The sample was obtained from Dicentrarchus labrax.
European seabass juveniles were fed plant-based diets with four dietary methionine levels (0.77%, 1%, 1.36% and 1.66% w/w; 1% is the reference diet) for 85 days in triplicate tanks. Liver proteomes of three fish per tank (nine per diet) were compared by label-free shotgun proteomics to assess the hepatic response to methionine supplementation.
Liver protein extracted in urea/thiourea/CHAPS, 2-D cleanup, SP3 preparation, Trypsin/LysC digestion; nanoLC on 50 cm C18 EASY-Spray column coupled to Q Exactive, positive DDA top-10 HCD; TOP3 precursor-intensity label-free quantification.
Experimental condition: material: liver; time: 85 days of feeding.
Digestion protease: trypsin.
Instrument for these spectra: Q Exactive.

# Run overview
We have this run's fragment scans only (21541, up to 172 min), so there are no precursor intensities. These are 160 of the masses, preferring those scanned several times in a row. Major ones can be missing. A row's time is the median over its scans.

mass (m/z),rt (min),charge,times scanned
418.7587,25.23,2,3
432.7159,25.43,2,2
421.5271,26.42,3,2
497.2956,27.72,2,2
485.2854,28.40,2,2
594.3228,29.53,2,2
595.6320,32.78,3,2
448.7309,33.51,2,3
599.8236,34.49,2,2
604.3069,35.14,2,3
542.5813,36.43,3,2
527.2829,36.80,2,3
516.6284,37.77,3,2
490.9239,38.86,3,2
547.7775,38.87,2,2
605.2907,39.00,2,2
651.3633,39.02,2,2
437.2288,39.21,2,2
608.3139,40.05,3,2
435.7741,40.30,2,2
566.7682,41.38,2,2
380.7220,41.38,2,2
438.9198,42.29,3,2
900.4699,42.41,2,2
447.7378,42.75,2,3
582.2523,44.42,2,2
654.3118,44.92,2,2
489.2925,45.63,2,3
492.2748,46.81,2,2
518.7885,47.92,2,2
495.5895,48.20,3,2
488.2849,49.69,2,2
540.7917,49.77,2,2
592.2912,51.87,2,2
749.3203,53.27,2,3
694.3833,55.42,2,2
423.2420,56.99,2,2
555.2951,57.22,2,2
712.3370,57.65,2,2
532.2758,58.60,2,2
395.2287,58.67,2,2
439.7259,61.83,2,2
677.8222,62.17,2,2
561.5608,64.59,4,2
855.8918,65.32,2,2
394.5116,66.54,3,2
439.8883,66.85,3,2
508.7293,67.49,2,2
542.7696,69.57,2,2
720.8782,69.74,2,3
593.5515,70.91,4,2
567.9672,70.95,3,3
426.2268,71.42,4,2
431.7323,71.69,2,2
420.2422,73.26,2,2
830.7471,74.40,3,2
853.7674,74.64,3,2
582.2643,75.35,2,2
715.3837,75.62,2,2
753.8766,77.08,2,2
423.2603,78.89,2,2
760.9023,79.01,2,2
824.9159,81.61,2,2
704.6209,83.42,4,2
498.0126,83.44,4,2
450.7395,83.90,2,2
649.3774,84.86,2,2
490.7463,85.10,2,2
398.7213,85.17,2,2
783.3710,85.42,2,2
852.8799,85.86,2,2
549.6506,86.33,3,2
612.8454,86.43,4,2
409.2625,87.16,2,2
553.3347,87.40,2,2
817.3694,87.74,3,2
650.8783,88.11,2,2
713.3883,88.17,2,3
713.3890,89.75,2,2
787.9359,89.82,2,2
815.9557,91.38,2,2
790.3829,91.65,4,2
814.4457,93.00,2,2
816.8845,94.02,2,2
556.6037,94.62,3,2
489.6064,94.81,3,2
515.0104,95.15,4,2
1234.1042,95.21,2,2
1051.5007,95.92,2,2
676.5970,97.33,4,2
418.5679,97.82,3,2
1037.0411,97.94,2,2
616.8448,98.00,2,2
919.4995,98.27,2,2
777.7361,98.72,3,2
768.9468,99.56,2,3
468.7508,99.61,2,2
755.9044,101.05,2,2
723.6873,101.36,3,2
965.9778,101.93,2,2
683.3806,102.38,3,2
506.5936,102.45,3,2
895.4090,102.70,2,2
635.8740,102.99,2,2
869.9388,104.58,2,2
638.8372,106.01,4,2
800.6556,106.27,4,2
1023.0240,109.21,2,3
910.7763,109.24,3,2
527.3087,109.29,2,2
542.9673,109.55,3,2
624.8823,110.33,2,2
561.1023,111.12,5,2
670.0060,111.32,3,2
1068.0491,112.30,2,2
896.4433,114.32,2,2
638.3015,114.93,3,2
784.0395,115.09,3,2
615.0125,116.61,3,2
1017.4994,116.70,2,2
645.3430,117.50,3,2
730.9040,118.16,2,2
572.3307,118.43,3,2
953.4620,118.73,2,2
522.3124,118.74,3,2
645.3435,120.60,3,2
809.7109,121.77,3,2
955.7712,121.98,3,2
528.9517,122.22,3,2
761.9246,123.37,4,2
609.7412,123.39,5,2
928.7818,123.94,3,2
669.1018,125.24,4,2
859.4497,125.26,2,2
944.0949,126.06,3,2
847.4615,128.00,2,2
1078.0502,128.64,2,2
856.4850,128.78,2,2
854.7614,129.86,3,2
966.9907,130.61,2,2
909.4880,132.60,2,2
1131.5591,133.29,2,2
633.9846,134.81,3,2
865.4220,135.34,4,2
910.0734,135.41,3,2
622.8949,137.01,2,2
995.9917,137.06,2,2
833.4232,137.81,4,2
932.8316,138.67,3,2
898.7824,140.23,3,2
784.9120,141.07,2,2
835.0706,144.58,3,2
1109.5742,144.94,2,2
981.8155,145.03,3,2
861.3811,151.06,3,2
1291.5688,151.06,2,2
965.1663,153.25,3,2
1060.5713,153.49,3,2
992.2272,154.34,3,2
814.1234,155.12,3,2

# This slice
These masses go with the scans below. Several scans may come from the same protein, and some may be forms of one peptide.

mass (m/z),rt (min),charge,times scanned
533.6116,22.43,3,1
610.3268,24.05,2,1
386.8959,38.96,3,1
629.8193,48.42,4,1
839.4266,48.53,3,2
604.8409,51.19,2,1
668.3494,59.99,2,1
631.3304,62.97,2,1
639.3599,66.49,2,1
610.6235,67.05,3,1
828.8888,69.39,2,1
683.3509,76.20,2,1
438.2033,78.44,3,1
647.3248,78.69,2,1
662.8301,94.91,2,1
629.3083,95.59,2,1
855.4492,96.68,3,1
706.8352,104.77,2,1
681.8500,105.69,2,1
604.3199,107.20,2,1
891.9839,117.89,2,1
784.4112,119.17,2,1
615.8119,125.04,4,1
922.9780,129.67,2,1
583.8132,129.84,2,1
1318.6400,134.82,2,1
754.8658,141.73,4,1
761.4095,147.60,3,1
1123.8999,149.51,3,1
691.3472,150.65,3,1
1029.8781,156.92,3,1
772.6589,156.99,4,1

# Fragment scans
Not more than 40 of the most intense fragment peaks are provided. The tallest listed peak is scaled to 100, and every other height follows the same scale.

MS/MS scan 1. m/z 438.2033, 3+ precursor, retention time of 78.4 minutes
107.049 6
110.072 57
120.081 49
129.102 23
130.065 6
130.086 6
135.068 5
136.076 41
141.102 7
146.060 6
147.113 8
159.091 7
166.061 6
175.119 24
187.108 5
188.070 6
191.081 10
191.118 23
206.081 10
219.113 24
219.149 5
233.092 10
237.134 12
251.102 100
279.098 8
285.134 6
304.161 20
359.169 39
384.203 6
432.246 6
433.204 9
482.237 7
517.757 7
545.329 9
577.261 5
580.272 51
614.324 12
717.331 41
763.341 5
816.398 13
Marked peaks: 175.119 y1 +R; 304.161 y2 +E; 433.204 y3 +E; 580.272 y4 +F; 717.331 y5 +H; 359.169 y5(2+); 816.398 y6 +V; 482.237 y7(2+) +F; 517.757 y8(2+) +A; 279.098 b2 +DY; 251.102 a2; 191.118 int AF-28; 219.113 int AF; 237.134 int VH; 285.134 int HF; 384.203 int FVH; 110.072 immonium H; 120.081 immonium F; 136.076 immonium Y
Sequences that fit:
- DYAFVHFEER, probability 99%
Source protein: RRM domain-containing protein (LOC127357946, A0A8C4DVD7)

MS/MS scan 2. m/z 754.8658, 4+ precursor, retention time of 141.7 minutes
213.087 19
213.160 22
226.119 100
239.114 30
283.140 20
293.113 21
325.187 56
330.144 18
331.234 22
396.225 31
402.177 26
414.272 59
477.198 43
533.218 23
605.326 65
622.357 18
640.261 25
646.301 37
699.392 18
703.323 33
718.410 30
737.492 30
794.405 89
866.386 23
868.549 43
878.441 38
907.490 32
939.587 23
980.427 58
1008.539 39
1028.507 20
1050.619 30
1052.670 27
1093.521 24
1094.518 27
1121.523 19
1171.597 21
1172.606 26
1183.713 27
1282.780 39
Marked peaks: 331.234 y3 +ALK; 622.357 y5 +QY; 794.405 y7 +GD; 907.490 y8 +L; 1008.539 y9 +T; 1171.597 y10 +Y; 239.114 b2 +TH; 402.177 b3 +Y; 533.218 b4 +M; 646.301 b5 +I; 703.323 b6 +G; 866.386 b7 +Y; 980.427 b8 +N; 1093.521 b9 +L; 605.326 y5-17; 325.187 int NLP; 477.198 int PSYE; 640.261 int PSYEY; 1094.518 b9 isotope; 1172.606 y10 isotope
Sequences that fit:
- THYMIGYNLPSYEYLYTLGDQYALK, probability 99%
Source protein: Dolichyl-diphosphooligosaccharide--protein glycosyltransferase subunit 1 (rpn1, A0A8C4HS16)

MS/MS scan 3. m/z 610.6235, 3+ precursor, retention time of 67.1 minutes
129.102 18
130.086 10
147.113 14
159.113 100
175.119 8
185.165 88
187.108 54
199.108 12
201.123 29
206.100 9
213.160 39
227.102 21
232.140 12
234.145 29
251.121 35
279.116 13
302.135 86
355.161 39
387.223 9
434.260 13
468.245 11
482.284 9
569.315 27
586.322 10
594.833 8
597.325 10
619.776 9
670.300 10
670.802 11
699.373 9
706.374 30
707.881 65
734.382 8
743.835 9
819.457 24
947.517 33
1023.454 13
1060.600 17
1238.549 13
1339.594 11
Marked peaks: 147.113 y1 +K; 234.145 y2 +S; 434.260 y4 +SI; 597.325 y5 +Y; 734.382 y6 +H; 1023.454 y8 +EC(cam); 1238.549 y10 +SQ; 619.776 y10(2+); 1339.594 y11 +T; 670.300 y11(2+); 743.835 y12(2+) +F; 213.160 b2 +LV; 129.102 y1-18; 130.086 y1-17; 185.165 a2; 670.802 y11(2+) isotope
Sequences that fit:
- LVMFTSQEC(cam)HYSISK, probability 99%
Source protein: Glutamate decarboxylase-like protein 1 (LOC127367357, A0A8C4ERH6)
Another precursor seems to contribute: SVDIPEQIQLHSHLGR, 3+, precursor 610.33. Ions: 175.119 y1; 187.108 b2; 232.140 y2; 302.135 b3; 482.284 y4; 569.315 y5; 706.374 y6; 819.457 y7; 947.517 y8; 1060.600 y9

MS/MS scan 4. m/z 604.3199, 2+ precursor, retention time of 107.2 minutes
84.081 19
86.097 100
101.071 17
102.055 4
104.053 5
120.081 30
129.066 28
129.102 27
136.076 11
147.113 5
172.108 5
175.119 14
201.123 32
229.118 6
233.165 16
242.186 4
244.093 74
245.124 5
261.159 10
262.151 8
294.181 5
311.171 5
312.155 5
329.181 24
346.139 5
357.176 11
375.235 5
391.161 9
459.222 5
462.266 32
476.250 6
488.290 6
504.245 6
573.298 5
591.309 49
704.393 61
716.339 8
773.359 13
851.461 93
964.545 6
Marked peaks: 147.113 y1 +K; 294.181 y2 +F; 851.461 y7; 964.545 y8 +I; 244.093 b2 +QD; 357.176 b3 +I; 129.102 y1-18; 101.071 a1; 329.181 a3; 201.123 int IS; 229.118 int DI; 459.222 int SKEN; 84.081 immonium K-17; 86.097 immonium L/I; 102.055 immonium E; 120.081 immonium F
Sequences that fit:
- QDISKENVFK, probability 90%
Source protein: Protein phosphatase 1, regulatory subunit 15B (LOC127352404, A0A8C4ER14)

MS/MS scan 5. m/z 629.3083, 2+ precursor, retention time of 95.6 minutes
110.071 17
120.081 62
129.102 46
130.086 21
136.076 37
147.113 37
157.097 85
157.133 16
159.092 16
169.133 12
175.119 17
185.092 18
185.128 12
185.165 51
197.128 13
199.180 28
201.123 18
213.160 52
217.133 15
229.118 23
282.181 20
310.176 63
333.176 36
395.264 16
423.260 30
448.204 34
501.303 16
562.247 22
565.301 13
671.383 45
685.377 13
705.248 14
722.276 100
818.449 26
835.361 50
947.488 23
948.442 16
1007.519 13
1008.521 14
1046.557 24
Marked peaks: 147.113 y1 +K; 333.176 y3 +GE; 448.204 y4 +D; 562.247 y5 +N; 722.276 y6 +C(cam); 835.361 y7 +I; 948.442 y8 +L; 310.176 b3 +(pyro)-QVV; 423.260 b4 +L; 129.102 y1-18; 130.086 y1-17; 705.248 y6-17; 282.181 a3; 395.264 a4
Sequences that fit:
- (pyro)-QVVLIC(cam)NDGEK, probability 99%
Source protein: Probable imidazolonepropionase (amdhd1, A0A8P4KDE5)
Another precursor seems to contribute: IVVEFPQGLTR, 2+, precursor 629.86. Ions: 175.119 y1; 213.160 b2; 671.383 y6; 818.449 y7; 947.488 y8; 1046.557 y9

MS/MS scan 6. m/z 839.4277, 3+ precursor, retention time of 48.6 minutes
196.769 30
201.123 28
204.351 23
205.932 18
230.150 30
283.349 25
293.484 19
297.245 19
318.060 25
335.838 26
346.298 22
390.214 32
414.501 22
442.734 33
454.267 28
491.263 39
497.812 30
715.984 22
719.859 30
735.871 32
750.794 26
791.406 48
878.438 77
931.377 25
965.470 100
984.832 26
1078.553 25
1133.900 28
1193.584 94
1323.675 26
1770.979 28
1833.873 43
Marked peaks: 390.214 y3 +GWK; 491.263 y4 +T; 791.406 y8; 878.438 y9 +S; 965.470 y10 +S; 1078.553 y11 +I; 1193.584 y12 +D; 1833.873 y18; 230.150 b2 +KT; 719.859 b13(2+); 201.123 int IS; 454.267 int PVKE
Sequences that fit:
- KTPVKEPNSENVDISSGSGVTGWK, probability 90%
Source protein: small monomeric GTPase (rab10, A0A8P4K5R2)

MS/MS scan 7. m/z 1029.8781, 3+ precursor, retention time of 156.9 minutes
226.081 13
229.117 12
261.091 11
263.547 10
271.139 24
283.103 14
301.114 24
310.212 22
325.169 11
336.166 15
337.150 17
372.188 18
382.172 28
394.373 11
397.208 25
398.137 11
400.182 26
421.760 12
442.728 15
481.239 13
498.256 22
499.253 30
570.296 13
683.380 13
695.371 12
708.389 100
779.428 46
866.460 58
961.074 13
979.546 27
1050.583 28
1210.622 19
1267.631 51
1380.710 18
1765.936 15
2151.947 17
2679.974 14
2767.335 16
Marked peaks: 397.208 y3 +SYK; 498.256 y4 +T; 708.389 y6 +PL; 779.428 y7 +A; 866.460 y8 +S; 979.546 y9 +L; 1050.583 y10 +A; 1210.622 y11 +C(cam); 1267.631 y12 +G; 1380.710 y13 +L; 301.114 b3 +ENG; 400.182 b4 +V; 499.253 b5 +V; 695.371 b7 +PV; 226.081 b2-18; 283.103 b3-18; 382.172 b4-18; 481.239 b5-18; 372.188 a4; 229.117 int DI; 261.091 int ME; 271.139 int NGV; 310.212 int PVI; 570.296 int PVIME; 683.380 int PVIMEI
Sequences that fit:
- ENGVVPVIMEILGQDILGC(cam)ALSAPLTSYK, probability 99%
Source protein: Leucine--tRNA ligase, cytoplasmic (LOC127363473, A0A8C4GK88)

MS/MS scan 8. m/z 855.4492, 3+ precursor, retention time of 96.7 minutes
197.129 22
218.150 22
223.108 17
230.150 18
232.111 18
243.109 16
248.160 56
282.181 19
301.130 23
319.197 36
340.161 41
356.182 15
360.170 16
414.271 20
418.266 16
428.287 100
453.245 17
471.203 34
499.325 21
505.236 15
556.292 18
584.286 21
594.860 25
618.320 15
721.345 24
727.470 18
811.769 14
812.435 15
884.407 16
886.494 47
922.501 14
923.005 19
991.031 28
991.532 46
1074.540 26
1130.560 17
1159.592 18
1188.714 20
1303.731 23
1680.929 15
Marked peaks: 248.160 y2 +TK; 319.197 y3 +A; 418.266 y4 +V; 727.470 y7 +PVL; 1188.714 y11; 594.860 y11(2+); 1303.731 y12 +D; 1680.929 y15 +TYL; 922.501 y16(2+) +Y; 991.031 y17(2+) +H; 811.769 y21(3+); 471.203 b4; 584.286 b5 +L; 721.345 b6 +H; 884.407 b7 +Y; 230.150 y2-18; 556.292 a5; 340.161 int PNQ; 453.245 int PNQL; 923.005 y16(2+) isotope; 991.532 y17(2+) isotope
Sequences that fit:
- MPNQLHYTYLDTFGRPVLVATK, probability 90%
Source protein: Dolichyl-diphosphooligosaccharide--protein glycosyltransferase subunit 1 (rpn1, A0A8C4HS16)

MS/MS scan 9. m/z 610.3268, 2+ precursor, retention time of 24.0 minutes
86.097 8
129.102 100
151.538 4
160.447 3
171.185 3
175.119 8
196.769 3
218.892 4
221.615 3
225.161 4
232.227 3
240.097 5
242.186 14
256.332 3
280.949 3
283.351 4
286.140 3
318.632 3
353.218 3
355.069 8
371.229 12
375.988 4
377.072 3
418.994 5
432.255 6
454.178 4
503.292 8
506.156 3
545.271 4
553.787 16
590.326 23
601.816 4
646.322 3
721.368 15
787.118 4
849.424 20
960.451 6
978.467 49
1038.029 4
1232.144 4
Marked peaks: 175.119 y1 +R; 432.255 y4 +GSL; 503.292 y5 +A; 590.326 y6 +S; 721.368 y7 +M; 849.424 y8 +Q; 978.467 y9 +E; 553.787 y10(2+) +K; 242.186 b2 +LK; 371.229 b3 +E; 960.451 y9-18; 545.271 y10-17(2+); 225.161 b2-17; 353.218 b3-18; 601.816 precursor-17(2+); 86.097 immonium L/I
Sequences that fit:
- LKEQMSAGSLR, probability 99%
Source protein: Probable imidazolonepropionase (amdhd1, A0A8P4KDE5)

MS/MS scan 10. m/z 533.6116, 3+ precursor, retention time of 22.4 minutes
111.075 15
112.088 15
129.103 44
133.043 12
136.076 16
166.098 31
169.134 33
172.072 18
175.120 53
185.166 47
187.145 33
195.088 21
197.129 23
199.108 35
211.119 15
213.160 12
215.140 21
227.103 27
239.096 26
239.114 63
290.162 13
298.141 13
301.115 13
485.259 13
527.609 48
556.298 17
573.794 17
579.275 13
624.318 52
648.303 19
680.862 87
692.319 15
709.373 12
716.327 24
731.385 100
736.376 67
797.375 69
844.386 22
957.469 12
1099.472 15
Marked peaks: 175.120 y1 +R; 573.794 y10(2+); 624.318 y11(2+) +T; 680.862 y12(2+) +I; 731.385 y13(2+) +T; 239.114 b2 +HT; 485.259 y4-17; 556.298 y5-17; 716.327 y6-17; 844.386 y7-17; 957.469 y8-17; 211.119 a2; 527.609 precursor-18(3+); 172.072 int GN; 187.145 int TI-28; 197.129 int TI-18; 215.140 int TI; 112.088 immonium R-17; 133.043 immonium C(cam)
Sequences that fit:
- HTITATLQC(cam)AGNRR, probability 90%
Source protein: Sulfite oxidase (suox, A0A8C4EDH6)

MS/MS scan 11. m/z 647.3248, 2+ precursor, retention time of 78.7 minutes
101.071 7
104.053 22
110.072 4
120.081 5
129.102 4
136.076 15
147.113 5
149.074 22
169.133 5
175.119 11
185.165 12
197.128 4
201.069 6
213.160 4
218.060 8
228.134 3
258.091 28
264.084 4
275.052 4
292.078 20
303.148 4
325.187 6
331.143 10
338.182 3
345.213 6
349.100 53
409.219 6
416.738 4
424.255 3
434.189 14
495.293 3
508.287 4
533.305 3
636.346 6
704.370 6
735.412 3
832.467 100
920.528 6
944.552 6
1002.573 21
Marked peaks: 175.119 y1 +R; 338.182 y2 +Y; 409.219 y3 +A; 508.287 y4 +V; 636.346 y5 +Q; 735.412 y6 +V; 832.467 y7 +P; 416.738 y7(2+); 1002.573 y9 +GL; 292.078 b2 +MC(cam); 349.100 b3 +G; 264.084 a2; 169.133 int PV-28; 197.128 int PV; 218.060 int C(cam)G; 228.134 int VQ; 325.187 int PVQ; 331.143 int C(cam)GL; 424.255 int PVQV; 495.293 int PVQVA; 101.071 immonium Q; 104.053 immonium M; 136.076 immonium Y
Sequences that fit:
- MC(cam)GLPVQVAYR, probability 99%
Source protein: Metaxin-2 (A0A8C4H061)

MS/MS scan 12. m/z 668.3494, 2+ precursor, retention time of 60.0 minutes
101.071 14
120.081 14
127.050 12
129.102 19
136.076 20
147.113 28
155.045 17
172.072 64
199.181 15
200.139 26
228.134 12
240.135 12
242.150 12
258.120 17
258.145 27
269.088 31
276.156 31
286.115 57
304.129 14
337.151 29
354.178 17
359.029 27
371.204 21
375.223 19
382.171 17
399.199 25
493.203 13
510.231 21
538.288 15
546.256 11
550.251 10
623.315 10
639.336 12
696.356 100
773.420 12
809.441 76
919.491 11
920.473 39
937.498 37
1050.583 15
Marked peaks: 147.113 y1 +K; 276.156 y2 +E; 375.223 y3 +V; 538.288 y4 +Y; 639.336 y5 +T; 696.356 y6 +G; 809.441 y7 +I; 937.498 y8 +Q; 1050.583 y9 +L; 172.072 b2 +GN; 286.115 b3 +N; 399.199 b4 +L; 129.102 y1-18; 258.145 y2-18; 919.491 y8-18; 920.473 y8-17; 155.045 b2-17; 269.088 b3-17; 382.171 b4-17; 510.231 b5-17; 623.315 b6-17; 258.120 a3; 371.204 a4; 200.139 int NL-28; 228.134 int NL; 242.150 int LQ; 101.071 immonium Q; 136.076 immonium Y
Sequences that fit:
- GNNLQIGTYVEK, probability 99%
Source protein: NADH-ubiquinone oxidoreductase 75 kDa subunit, mitochondrial (A0A8C4P134)

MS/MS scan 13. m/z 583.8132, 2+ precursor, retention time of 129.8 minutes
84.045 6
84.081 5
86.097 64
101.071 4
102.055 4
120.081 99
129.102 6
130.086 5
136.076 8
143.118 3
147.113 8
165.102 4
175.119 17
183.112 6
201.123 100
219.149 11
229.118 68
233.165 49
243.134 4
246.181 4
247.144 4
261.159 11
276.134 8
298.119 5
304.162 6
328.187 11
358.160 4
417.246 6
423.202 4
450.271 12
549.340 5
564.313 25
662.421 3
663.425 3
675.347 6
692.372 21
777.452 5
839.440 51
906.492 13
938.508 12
Marked peaks: 175.119 y1 +R; 304.162 y2 +E; 417.246 y3 +I; 564.313 y4 +F; 692.372 y5 +Q; 839.440 y6 +F; 938.508 y7 +V; 229.118 b2 +DL; 328.187 b3 +V; 675.347 y5-17; 201.123 a2; 219.149 int VF-28; 233.165 int FI-28; 243.134 int IE; 247.144 int VF; 261.159 int FI; 276.134 int FQ; 423.202 int FQF; 84.045 immonium E-18; 86.097 immonium L/I; 101.071 immonium Q; 102.055 immonium E; 120.081 immonium F
Sequences that fit:
- DLVFQFIER, probability 99%
Source protein: Leucine--tRNA ligase, cytoplasmic (LOC127363473, A0A8C4GK88)

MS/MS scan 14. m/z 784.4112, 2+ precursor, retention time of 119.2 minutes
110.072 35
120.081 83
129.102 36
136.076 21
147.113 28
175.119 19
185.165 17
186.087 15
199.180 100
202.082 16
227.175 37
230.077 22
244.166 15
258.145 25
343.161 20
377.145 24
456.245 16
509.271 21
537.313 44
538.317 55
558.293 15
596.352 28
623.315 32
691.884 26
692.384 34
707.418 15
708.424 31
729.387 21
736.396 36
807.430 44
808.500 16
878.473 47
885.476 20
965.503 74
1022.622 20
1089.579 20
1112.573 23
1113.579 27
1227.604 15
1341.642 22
Marked peaks: 147.113 y1 +K; 509.271 y4 +SFQ; 623.315 y5 +N; 736.396 y6 +L; 807.430 y7 +A; 878.473 y8 +A; 965.503 y9 +S; 1112.573 y10 +F; 1227.604 y11 +D; 1341.642 y12 +N; 227.175 b2 +LL; 456.245 b4 +ND; 129.102 y1-18; 258.145 y2-17; 199.180 a2; 202.082 int NS; 230.077 int ND; 343.161 int LND; 377.145 int NDF; 120.081 immonium F; 1113.579 y10 isotope
Sequences that fit:
- LLNDFSAALNSFQK, probability 99%
Source protein: Syntaxin-7 (stx7l, A0A8C4DJL8)

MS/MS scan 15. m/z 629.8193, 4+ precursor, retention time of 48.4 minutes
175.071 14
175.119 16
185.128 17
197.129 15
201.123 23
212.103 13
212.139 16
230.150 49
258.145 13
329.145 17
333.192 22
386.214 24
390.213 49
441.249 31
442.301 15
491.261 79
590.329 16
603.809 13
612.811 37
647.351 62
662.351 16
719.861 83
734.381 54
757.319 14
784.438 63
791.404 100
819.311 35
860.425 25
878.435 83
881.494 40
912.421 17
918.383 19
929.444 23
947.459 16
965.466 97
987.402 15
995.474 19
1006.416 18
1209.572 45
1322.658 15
The same neutral mass as scan 6, at another charge and at about the same time. The peaks in common include that scan's b2, b13(2+), y3, y4, y8, y9 and y10.
Marked peaks: 333.192 y2 +WK; 390.213 y3 +G; 491.261 y4 +T; 590.329 y5 +V; 647.351 y6 +G; 734.381 y7 +S; 791.404 y8 +G; 878.435 y9 +S; 965.466 y10 +S; 230.150 b2 +KT; 612.811 b11(2+); 662.351 b12(2+) +V; 719.861 b13(2+) +D; 860.425 y9-18; 947.459 y10-18; 212.139 b2-18; 603.809 b11-18(2+); 175.071 int SS; 197.129 int PV; 201.123 int IS; 212.103 int PN; 258.145 int KE; 329.145 int NVD
Sequences that fit:
- KTPVKEPNSENVDISSGSGVTGWK, probability 99%
Source protein: small monomeric GTPase (rab10, A0A8P4K5R2)

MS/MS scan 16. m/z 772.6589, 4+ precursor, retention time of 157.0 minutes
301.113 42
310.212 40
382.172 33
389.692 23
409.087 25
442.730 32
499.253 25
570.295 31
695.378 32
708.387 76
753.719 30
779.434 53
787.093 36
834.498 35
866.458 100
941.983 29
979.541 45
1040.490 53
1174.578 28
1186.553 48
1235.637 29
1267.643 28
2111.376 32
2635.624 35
Same neutral mass as scan 7, in a different charge state and at about the same time. The peaks in common include scan 7's b3, b5, b7, y6, y7, y8, y9 and y12.
Marked peaks: 708.387 y6; 779.434 y7 +A; 866.458 y8 +S; 979.541 y9 +L; 1267.643 y12 +GC(cam)A; 301.113 b3 +ENG; 499.253 b5 +VV; 695.378 b7 +PV; 382.172 b4-18; 310.212 int PVI; 570.295 int PVIME
Sequences that fit:
- ENGVVPVIMEILGQDILGC(cam)ALSAPLTSYK, probability 90%
Source protein: Leucine--tRNA ligase, cytoplasmic (LOC127363473, A0A8C4GK88)

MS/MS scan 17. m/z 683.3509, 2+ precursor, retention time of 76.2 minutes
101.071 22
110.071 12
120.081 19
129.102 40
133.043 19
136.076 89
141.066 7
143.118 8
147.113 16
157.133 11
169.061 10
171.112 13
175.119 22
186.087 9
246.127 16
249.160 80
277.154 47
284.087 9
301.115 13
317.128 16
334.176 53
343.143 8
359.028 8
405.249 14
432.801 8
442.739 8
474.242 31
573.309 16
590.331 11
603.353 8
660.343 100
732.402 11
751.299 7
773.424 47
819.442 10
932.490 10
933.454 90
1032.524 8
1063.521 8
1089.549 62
Marked peaks: 175.119 y1 +R; 474.242 y4 +ANN; 573.309 y5 +V; 660.343 y6 +S; 773.424 y7 +I; 933.454 y8 +C(cam); 1032.524 y9 +V; 1089.549 y10 +G; 277.154 b2 +YL; 334.176 b3 +G; 249.160 a2; 143.118 int LG-28; 171.112 int LG; 186.087 int AN; 317.128 int GVC(cam); 133.043 immonium C(cam); 136.076 immonium Y
Sequences that fit:
- YLGVC(cam)ISVANNR, probability 99%
Source protein: RRM domain-containing protein (LOC127357946, A0A8C4DVD7)

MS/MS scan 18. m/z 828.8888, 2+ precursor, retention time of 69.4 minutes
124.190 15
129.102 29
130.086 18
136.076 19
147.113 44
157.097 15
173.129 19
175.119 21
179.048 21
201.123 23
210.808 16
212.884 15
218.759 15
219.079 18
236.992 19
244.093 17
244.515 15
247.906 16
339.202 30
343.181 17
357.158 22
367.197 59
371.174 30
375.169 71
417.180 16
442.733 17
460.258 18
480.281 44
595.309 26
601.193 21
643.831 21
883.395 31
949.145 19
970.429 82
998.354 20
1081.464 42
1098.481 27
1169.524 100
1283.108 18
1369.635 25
Marked peaks: 147.113 y1 +K; 367.197 y3 +GY; 480.281 y4 +I; 595.309 y5 +D; 883.395 y7 +C(cam)Q; 970.429 y8 +S; 1098.481 y9 +Q; 1169.524 y10 +A; 1369.635 y12 +SL; 157.097 b2 +VG; 375.169 b4 +MS; 130.086 y1-17; 1081.464 y9-17; 357.158 b4-18; 129.102 a2; 173.129 int SL-28; 201.123 int SL; 219.079 int MS; 244.093 int QD; 136.076 immonium Y
Sequences that fit:
- VGMSLAQSC(cam)QDIGYK, probability 99%
Source protein: Coiled-coil domain-containing protein 22 (A0A8C4HKE9)

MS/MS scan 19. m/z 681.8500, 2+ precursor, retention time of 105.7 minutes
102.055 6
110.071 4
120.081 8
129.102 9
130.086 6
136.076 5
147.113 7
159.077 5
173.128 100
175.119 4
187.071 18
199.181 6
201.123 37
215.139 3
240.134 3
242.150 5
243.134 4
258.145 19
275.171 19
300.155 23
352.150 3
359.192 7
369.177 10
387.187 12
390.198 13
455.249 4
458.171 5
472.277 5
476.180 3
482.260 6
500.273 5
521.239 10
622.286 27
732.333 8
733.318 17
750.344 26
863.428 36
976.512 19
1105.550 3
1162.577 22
Marked peaks: 147.113 y1 +K; 976.512 y8; 1105.550 y9 +E; 1162.577 y10 +G; 201.123 b2 +SL; 258.145 b3 +G; 387.187 b4 +E; 129.102 y1-18; 130.086 y1-17; 240.134 b3-18; 369.177 b4-18; 173.128 a2; 359.192 a4; 159.077 int GE-28; 187.071 int GE; 300.155 int LGE; 102.055 immonium E
Sequences that fit:
- SLGEQKEALMEK, probability 75%
Source protein: Formin-like 1a (fmnl1a, A0A8C4NPP3), if the peptide is right

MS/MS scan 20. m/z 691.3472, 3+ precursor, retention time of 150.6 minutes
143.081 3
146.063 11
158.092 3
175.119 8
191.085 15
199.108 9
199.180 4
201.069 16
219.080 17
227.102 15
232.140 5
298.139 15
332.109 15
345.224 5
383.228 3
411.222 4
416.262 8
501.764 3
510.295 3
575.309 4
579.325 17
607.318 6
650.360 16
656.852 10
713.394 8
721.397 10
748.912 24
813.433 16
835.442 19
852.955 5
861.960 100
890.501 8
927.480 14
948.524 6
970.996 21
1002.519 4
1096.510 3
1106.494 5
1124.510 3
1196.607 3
Marked peaks: none made
Sequences that fit: unassigned

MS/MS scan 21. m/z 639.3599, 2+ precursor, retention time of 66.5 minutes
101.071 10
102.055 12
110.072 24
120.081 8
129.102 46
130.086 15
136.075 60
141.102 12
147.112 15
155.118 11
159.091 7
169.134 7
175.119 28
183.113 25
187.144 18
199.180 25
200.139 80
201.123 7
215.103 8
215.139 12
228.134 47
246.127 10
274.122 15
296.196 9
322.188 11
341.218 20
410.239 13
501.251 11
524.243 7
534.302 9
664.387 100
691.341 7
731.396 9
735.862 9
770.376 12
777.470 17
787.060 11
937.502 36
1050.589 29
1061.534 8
Marked peaks: 175.119 y1 +R; 664.387 y6; 777.470 y7 +I; 937.502 y8 +C(cam); 1050.589 y9 +L; 228.134 b2 +NI; 341.218 b3 +L; 501.251 b4 +C(cam); 200.139 a2; 246.127 int LC(cam)-28; 274.122 int LC(cam); 110.072 immonium H
Sequences that fit:
- NILC(cam)IPVHGVR, probability 99%
Source protein: Inositol-1-monophosphatase (A0A8P4GET4)

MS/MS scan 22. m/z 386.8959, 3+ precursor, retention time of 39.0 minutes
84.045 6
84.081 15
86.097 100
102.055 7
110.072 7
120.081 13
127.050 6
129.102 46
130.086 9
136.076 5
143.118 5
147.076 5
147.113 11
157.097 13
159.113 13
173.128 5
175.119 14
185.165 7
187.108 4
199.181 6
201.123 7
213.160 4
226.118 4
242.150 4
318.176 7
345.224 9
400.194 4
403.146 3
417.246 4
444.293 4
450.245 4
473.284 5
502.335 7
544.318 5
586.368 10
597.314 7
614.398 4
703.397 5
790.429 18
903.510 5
Marked peaks: 147.113 y1 +K; 703.397 y6; 790.429 y7 +S; 903.510 y8 +L; 157.097 b2 +VG; 130.086 y1-17; 129.102 a2; 173.128 int LS-28; 185.165 int VL-28; 201.123 int LS; 213.160 int VL; 403.146 int SAED; 84.045 immonium E-18; 84.081 immonium K-17; 86.097 immonium L/I; 102.055 immonium E
Sequences that fit:
- VGVLSAEDLKK, probability 99%
Source protein: Sulfite oxidase (suox, A0A8C4EDH6)

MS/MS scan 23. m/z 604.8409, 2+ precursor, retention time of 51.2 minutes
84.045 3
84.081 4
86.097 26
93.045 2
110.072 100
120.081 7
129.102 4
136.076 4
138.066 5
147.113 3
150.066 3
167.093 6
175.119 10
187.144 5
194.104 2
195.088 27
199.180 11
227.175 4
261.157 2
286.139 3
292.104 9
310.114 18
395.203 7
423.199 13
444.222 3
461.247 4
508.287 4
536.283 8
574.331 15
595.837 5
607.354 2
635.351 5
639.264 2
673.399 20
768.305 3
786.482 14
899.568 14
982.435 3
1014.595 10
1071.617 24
Marked peaks: 175.119 y1 +R; 461.247 y4 +NAT; 574.331 y5 +L; 673.399 y6 +V; 786.482 y7 +L; 899.568 y8 +L; 1014.595 y9 +D; 1071.617 y10 +G; 195.088 b2 +HG; 310.114 b3 +D; 423.199 b4 +L; 536.283 b5 +L; 635.351 b6 +V; 444.222 y4-17; 292.104 b3-18; 167.093 a2; 395.203 a4; 508.287 a5; 607.354 a6; 595.837 precursor-18(2+); 199.180 int LL-28; 227.175 int LL; 286.139 int GDL; 86.097 immonium L/I; 110.072 immonium H
Sequences that fit:
- HGDLLVLNATR, probability 99%
Source protein: Probable imidazolonepropionase (amdhd1, A0A8P4KDE5)

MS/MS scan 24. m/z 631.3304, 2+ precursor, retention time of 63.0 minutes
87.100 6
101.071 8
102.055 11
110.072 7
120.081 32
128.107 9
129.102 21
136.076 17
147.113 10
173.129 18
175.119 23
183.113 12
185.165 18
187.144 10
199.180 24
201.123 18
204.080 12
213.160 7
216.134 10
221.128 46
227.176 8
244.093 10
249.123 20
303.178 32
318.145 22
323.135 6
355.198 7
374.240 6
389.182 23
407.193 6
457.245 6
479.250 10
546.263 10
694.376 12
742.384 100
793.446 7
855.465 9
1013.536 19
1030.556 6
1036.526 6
Marked peaks: 175.119 y1 +R; 303.178 y2 +Q; 546.263 y5 +GAD; 742.384 y7 +PV; 855.465 y8 +L; 1013.536 y10 +SA; 249.123 b2 +TF; 407.193 b4 +SA; 318.145 b3-18; 389.182 b4-18; 221.128 a2; 244.093 int DQ; 101.071 immonium Q; 120.081 immonium F
Sequences that fit:
- TFSALPVGADQR, probability 99%
Source protein: Syntaxin-7 (stx7l, A0A8C4DJL8)

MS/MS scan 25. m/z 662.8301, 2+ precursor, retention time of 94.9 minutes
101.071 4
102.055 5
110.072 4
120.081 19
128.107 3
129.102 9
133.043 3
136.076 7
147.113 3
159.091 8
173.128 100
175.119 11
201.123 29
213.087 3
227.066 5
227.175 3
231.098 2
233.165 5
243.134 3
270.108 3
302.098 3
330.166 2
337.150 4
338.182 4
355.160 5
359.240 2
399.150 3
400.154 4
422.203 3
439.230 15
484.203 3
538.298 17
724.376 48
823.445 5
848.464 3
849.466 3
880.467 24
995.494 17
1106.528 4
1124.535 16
Marked peaks: 175.119 y1 +R; 338.182 y2 +Y; 439.230 y3 +T; 538.298 y4 +V; 724.376 y5 +W; 823.445 y6 +V; 880.467 y7 +G; 995.494 y8 +D; 1124.535 y9 +E; 201.123 b2 +SL; 330.166 b3 +E; 422.203 y3-17; 1106.528 y9-18; 484.203 b5-18; 173.128 a2; 243.134 int LE; 302.098 int EDG; 102.055 immonium E; 136.076 immonium Y; 159.091 immonium W
Sequences that fit:
- SLEDGVWVTYR, probability 99%
Source protein: Sulfite oxidase (suox, A0A8C4EDH6)

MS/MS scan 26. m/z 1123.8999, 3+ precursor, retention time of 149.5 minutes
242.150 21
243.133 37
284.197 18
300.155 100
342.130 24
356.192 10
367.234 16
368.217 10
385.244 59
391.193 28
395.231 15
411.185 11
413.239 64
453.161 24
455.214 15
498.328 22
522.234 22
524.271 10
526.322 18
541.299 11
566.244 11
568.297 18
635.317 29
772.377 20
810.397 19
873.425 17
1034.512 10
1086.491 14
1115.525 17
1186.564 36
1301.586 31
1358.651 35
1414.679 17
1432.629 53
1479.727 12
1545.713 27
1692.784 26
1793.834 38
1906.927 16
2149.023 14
Marked peaks: 391.193 y3 +SER; 522.234 y4 +M; 635.317 y5 +L; 772.377 y6 +H; 873.425 y7 +T; 1115.525 y9 +NQ; 1186.564 y10 +A; 1301.586 y11 +D; 1432.629 y12 +M; 1545.713 y13 +I; 1692.784 y14 +F; 1793.834 y15 +T; 1906.927 y16 +L; 2149.023 y18 +NQ; 1358.651 y23(2+); 243.133 b2 +LE; 300.155 b3 +G; 413.239 b4 +L; 526.322 b5 +I; 395.231 b4-18; 385.244 a4; 498.328 a5; 242.150 int IQ; 284.197 int GLI; 342.130 int PED; 356.192 int INQ; 455.214 int PEDL; 568.297 int PEDLI
Sequences that fit:
- LEGLIQPEDLINQLTFIMDANQTHLMSER, probability 99%
Source protein: FAS-associated factor 2 (faf2, A0A8C4HVV3)

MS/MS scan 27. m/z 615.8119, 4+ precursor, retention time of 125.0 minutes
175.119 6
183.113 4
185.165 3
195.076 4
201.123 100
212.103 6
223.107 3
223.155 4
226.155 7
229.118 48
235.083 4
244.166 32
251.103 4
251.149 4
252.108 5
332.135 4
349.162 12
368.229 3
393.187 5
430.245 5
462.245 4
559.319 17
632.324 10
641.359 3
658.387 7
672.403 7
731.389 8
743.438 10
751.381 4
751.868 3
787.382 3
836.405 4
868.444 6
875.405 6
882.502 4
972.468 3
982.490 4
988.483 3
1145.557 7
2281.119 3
Marked peaks: 244.166 y2 +PK; 430.245 y3 +W; 632.324 y5 +AM; 731.389 y6 +V; 868.444 y7 +H; 982.490 y8 +N; 1145.557 y9 +Y; 836.405 y13(2+); 229.118 b2 +DL; 226.155 y2-18; 201.123 a2; 212.103 int PN; 223.107 int SY-28; 223.155 int HL-28; 251.103 int SY; 251.149 int HL; 252.108 int NH; 349.162 int PNH; 462.245 int PNHL
Sequences that fit:
- DLVPNHLSYYLYNHVAMWPK, probability 90%
Source protein: Leucine--tRNA ligase, cytoplasmic (LOC127363473, A0A8C4GK88)

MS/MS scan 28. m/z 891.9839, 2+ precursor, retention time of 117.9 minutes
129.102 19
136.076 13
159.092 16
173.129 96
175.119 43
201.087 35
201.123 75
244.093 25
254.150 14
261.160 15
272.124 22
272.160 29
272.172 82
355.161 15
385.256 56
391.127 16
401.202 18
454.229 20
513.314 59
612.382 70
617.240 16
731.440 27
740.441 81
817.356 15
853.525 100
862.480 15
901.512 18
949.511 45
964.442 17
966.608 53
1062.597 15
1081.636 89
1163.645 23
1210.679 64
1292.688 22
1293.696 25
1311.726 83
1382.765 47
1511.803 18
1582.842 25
Marked peaks: 175.119 y1 +R; 272.172 y2 +P; 385.256 y3 +L; 513.314 y4 +Q; 612.382 y5 +V; 740.441 y6 +Q; 853.525 y7 +L; 966.608 y8 +I; 1081.636 y9 +D; 1210.679 y10 +E; 1311.726 y11 +T; 1382.765 y12 +A; 1582.842 y14 +AE; 201.123 b2 +TV; 272.160 b3 +A; 401.202 b4 +E; 817.356 b8; 1511.803 b14; 254.150 b3-18; 454.229 b5-18; 173.129 a2; 201.087 int AE; 272.124 int AEA
Sequences that fit:
- TVAEATEDILQVQLPR, probability 99%
Source protein: Probable imidazolonepropionase (amdhd1, A0A8P4KDE5)

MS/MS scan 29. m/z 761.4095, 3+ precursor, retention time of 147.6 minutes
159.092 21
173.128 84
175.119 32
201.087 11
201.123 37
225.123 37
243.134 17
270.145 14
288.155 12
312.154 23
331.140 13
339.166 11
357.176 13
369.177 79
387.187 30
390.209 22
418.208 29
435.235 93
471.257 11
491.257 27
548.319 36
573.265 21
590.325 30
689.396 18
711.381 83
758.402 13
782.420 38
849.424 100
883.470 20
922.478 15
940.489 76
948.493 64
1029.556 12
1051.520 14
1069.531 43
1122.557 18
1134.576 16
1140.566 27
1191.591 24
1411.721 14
Marked peaks: 175.119 y1 +R; 435.235 y3 +PY; 548.319 y4 +I; 711.381 y5 +Y; 782.420 y6 +A; 883.470 y7 +T; 940.489 y8 +G; 1069.531 y9 +E; 1140.566 y10 +A; 1411.721 y13 +SAL; 201.123 b2 +SL; 288.155 b3 +S; 758.402 b8; 1029.556 b11 +ISA; 418.208 y3-17; 922.478 y8-18; 1051.520 y9-18; 1122.557 y10-18; 270.145 b3-18; 357.176 b4-18; 173.128 a2; 201.087 int AE
Sequences that fit:
- SLSSLGNVISALAEGTAYIPYR, probability 99%
Source protein: Kinesin-like protein (LOC127361604, A0A8C4HBH8)

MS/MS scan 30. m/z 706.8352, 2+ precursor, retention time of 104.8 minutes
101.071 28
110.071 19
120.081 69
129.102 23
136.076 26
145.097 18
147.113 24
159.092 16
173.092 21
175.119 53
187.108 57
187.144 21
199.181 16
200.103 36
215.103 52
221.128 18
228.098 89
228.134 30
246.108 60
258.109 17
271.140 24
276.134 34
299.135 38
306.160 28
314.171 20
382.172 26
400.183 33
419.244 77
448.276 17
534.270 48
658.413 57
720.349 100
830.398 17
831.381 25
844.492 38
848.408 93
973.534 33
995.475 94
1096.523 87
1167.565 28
Marked peaks: 175.119 y1 +R; 306.160 y2 +M; 419.244 y3 +I; 534.270 y4 +D; 720.349 y5 +W; 848.408 y6 +Q; 995.475 y7 +F; 1096.523 y8 +T; 1167.565 y9 +A; 246.108 b3 +SGT; 830.398 y6-18; 831.381 y6-17; 228.098 b3-18; 299.135 b4-18; 400.183 b5-18; 145.097 int TA-28; 173.092 int TA; 276.134 int FQ; 101.071 immonium Q; 120.081 immonium F; 159.092 immonium W
Sequences that fit:
- SGTATFQWDIMR, probability 99%
Source protein: Leucine--tRNA ligase, cytoplasmic (LOC127363473, A0A8C4GK88)

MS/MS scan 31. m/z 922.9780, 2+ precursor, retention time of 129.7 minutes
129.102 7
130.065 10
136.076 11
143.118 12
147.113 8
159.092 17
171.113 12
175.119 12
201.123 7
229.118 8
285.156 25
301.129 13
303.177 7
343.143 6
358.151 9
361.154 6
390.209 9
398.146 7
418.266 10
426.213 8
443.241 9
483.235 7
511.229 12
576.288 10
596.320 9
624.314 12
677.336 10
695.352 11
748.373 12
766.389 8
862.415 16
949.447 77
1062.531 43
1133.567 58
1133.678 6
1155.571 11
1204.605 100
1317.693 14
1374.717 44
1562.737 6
Marked peaks: 175.119 y1 +R; 303.177 y3 +GA; 390.209 y4 +S; 576.288 y5 +W; 677.336 y6 +T; 748.373 y7 +A; 862.415 y8 +N; 949.447 y9 +S; 1062.531 y10 +I; 1133.567 y11 +A; 1204.605 y12 +A; 1317.693 y13 +I; 1374.717 y14 +G; 171.113 b2 +GL; 285.156 b3 +N; 511.229 b5-17; 624.314 b6-17; 695.352 b7-17; 766.389 b8-17; 143.118 a2; 201.123 int IS; 301.129 int NW; 358.151 int NWG; 159.092 immonium W
Sequences that fit:
- GLNWGIAAISNATWSGAR, probability 99%
Source protein: Sulfite oxidase (suox, A0A8C4EDH6)

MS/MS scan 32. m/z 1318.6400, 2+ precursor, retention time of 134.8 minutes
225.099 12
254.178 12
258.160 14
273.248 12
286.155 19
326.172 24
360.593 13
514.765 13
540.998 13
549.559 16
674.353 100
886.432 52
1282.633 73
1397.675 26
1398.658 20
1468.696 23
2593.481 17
Marked peaks: 674.353 y6; 886.432 y8 +PD; 1282.633 y12; 1468.696 y14 +AD; 286.155 b2 +VW; 258.160 a2; 326.172 int PEV
Sequences that fit:
- VWGNPVTVEWADPVAEPDPEVMAK, probability 90%
Source protein: RRM domain-containing protein (LOC127357946, A0A8C4DVD7)

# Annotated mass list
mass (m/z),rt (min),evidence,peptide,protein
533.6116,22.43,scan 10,HTITATLQC(cam)AGNRR,suox
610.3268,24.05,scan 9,LKEQMSAGSLR,amdhd1
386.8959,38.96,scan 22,VGVLSAEDLKK,suox
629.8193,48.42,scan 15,KTPVKEPNSENVDISSGSGVTGWK,rab10
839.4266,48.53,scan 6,KTPVKEPNSENVDISSGSGVTGWK,rab10
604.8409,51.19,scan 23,HGDLLVLNATR,amdhd1
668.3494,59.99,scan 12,GNNLQIGTYVEK,"NADH-ubiquinone oxidoreductase 75 kDa subunit, mitochondrial (A0A8C4P134)"
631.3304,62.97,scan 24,TFSALPVGADQR,stx7l
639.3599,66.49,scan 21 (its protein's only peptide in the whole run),NILC(cam)IPVHGVR,Inositol-1-monophosphatase (A0A8P4GET4) (rests on one peptide)
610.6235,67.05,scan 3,LVMFTSQEC(cam)HYSISK,Glutamate decarboxylase-like protein 1 (A0A8C4ERH6)
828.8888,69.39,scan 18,VGMSLAQSC(cam)QDIGYK,Coiled-coil domain-containing protein 22 (A0A8C4HKE9)
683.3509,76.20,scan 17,YLGVC(cam)ISVANNR,RRM domain-containing protein (A0A8C4DVD7)
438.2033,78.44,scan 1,DYAFVHFEER,RRM domain-containing protein (A0A8C4DVD7)
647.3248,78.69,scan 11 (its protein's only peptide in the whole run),MC(cam)GLPVQVAYR,Metaxin-2 (A0A8C4H061) (rests on one peptide)
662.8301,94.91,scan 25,SLEDGVWVTYR,suox
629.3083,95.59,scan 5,(pyro)-QVVLIC(cam)NDGEK,amdhd1
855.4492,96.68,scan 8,MPNQLHYTYLDTFGRPVLVATK,rpn1
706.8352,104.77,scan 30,SGTATFQWDIMR,"Leucine--tRNA ligase, cytoplasmic (A0A8C4GK88)"
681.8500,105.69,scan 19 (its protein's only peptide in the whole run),SLGEQKEALMEK (uncertain),"fmnl1a, if the peptide is right (rests on one peptide)"
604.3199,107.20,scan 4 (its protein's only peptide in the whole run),QDISKENVFK,"Protein phosphatase 1, regulatory subunit 15B (A0A8C4ER14) (rests on one peptide)"
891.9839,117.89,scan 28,TVAEATEDILQVQLPR,amdhd1
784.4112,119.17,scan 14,LLNDFSAALNSFQK,stx7l
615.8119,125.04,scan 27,DLVPNHLSYYLYNHVAMWPK,"Leucine--tRNA ligase, cytoplasmic (A0A8C4GK88)"
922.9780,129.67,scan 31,GLNWGIAAISNATWSGAR,suox
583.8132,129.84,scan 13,DLVFQFIER,"Leucine--tRNA ligase, cytoplasmic (A0A8C4GK88)"
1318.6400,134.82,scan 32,VWGNPVTVEWADPVAEPDPEVMAK,RRM domain-containing protein (A0A8C4DVD7)
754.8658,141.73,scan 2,THYMIGYNLPSYEYLYTLGDQYALK,rpn1
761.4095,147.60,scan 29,SLSSLGNVISALAEGTAYIPYR,Kinesin-like protein (A0A8C4HBH8)
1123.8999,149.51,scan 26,LEGLIQPEDLINQLTFIMDANQTHLMSER,faf2
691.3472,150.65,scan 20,not assigned,-
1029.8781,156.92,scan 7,ENGVVPVIMEILGQDILGC(cam)ALSAPLTSYK,"Leucine--tRNA ligase, cytoplasmic (A0A8C4GK88)"
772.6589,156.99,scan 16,ENGVVPVIMEILGQDILGC(cam)ALSAPLTSYK,"Leucine--tRNA ligase, cytoplasmic (A0A8C4GK88)"

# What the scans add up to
- Scans 1, 17 and 32: 3 peptides of RRM domain-containing protein (LOC127357946, A0A8C4DVD7). These scans cover residues 262-273, 342-365 and 401-410 of its 657 residues.
- Scans 2 and 8: 2 peptides of Dolichyl-diphosphooligosaccharide--protein glycosyltransferase subunit 1 (rpn1, A0A8C4HS16). These scans cover residues 325-349 and 389-410 of its 604 residues.
- Scans 5, 9, 23 and 28: 4 peptides of Probable imidazolonepropionase (amdhd1, A0A8P4KDE5). These scans cover residues 14-24, 199-225 and 388-398 of its 432 residues.
- Scans 7, 13, 16, 27 and 30: 4 peptides of Leucine--tRNA ligase, cytoplasmic (LOC127363473, A0A8C4GK88). These scans cover residues 261-272, 459-487, 793-812 and 963-971 of its 1293 residues.
- Scans 10, 22, 25 and 31: 4 peptides of Sulfite oxidase (suox, A0A8C4EDH6). These scans cover residues 105-115, 166-176, 266-279 and 290-307 of its 572 residues.
- Scans 14 and 24: 2 peptides of Syntaxin-7 (stx7l, A0A8C4DJL8). These scans cover residues 72-83 and 92-105 of its 257 residues.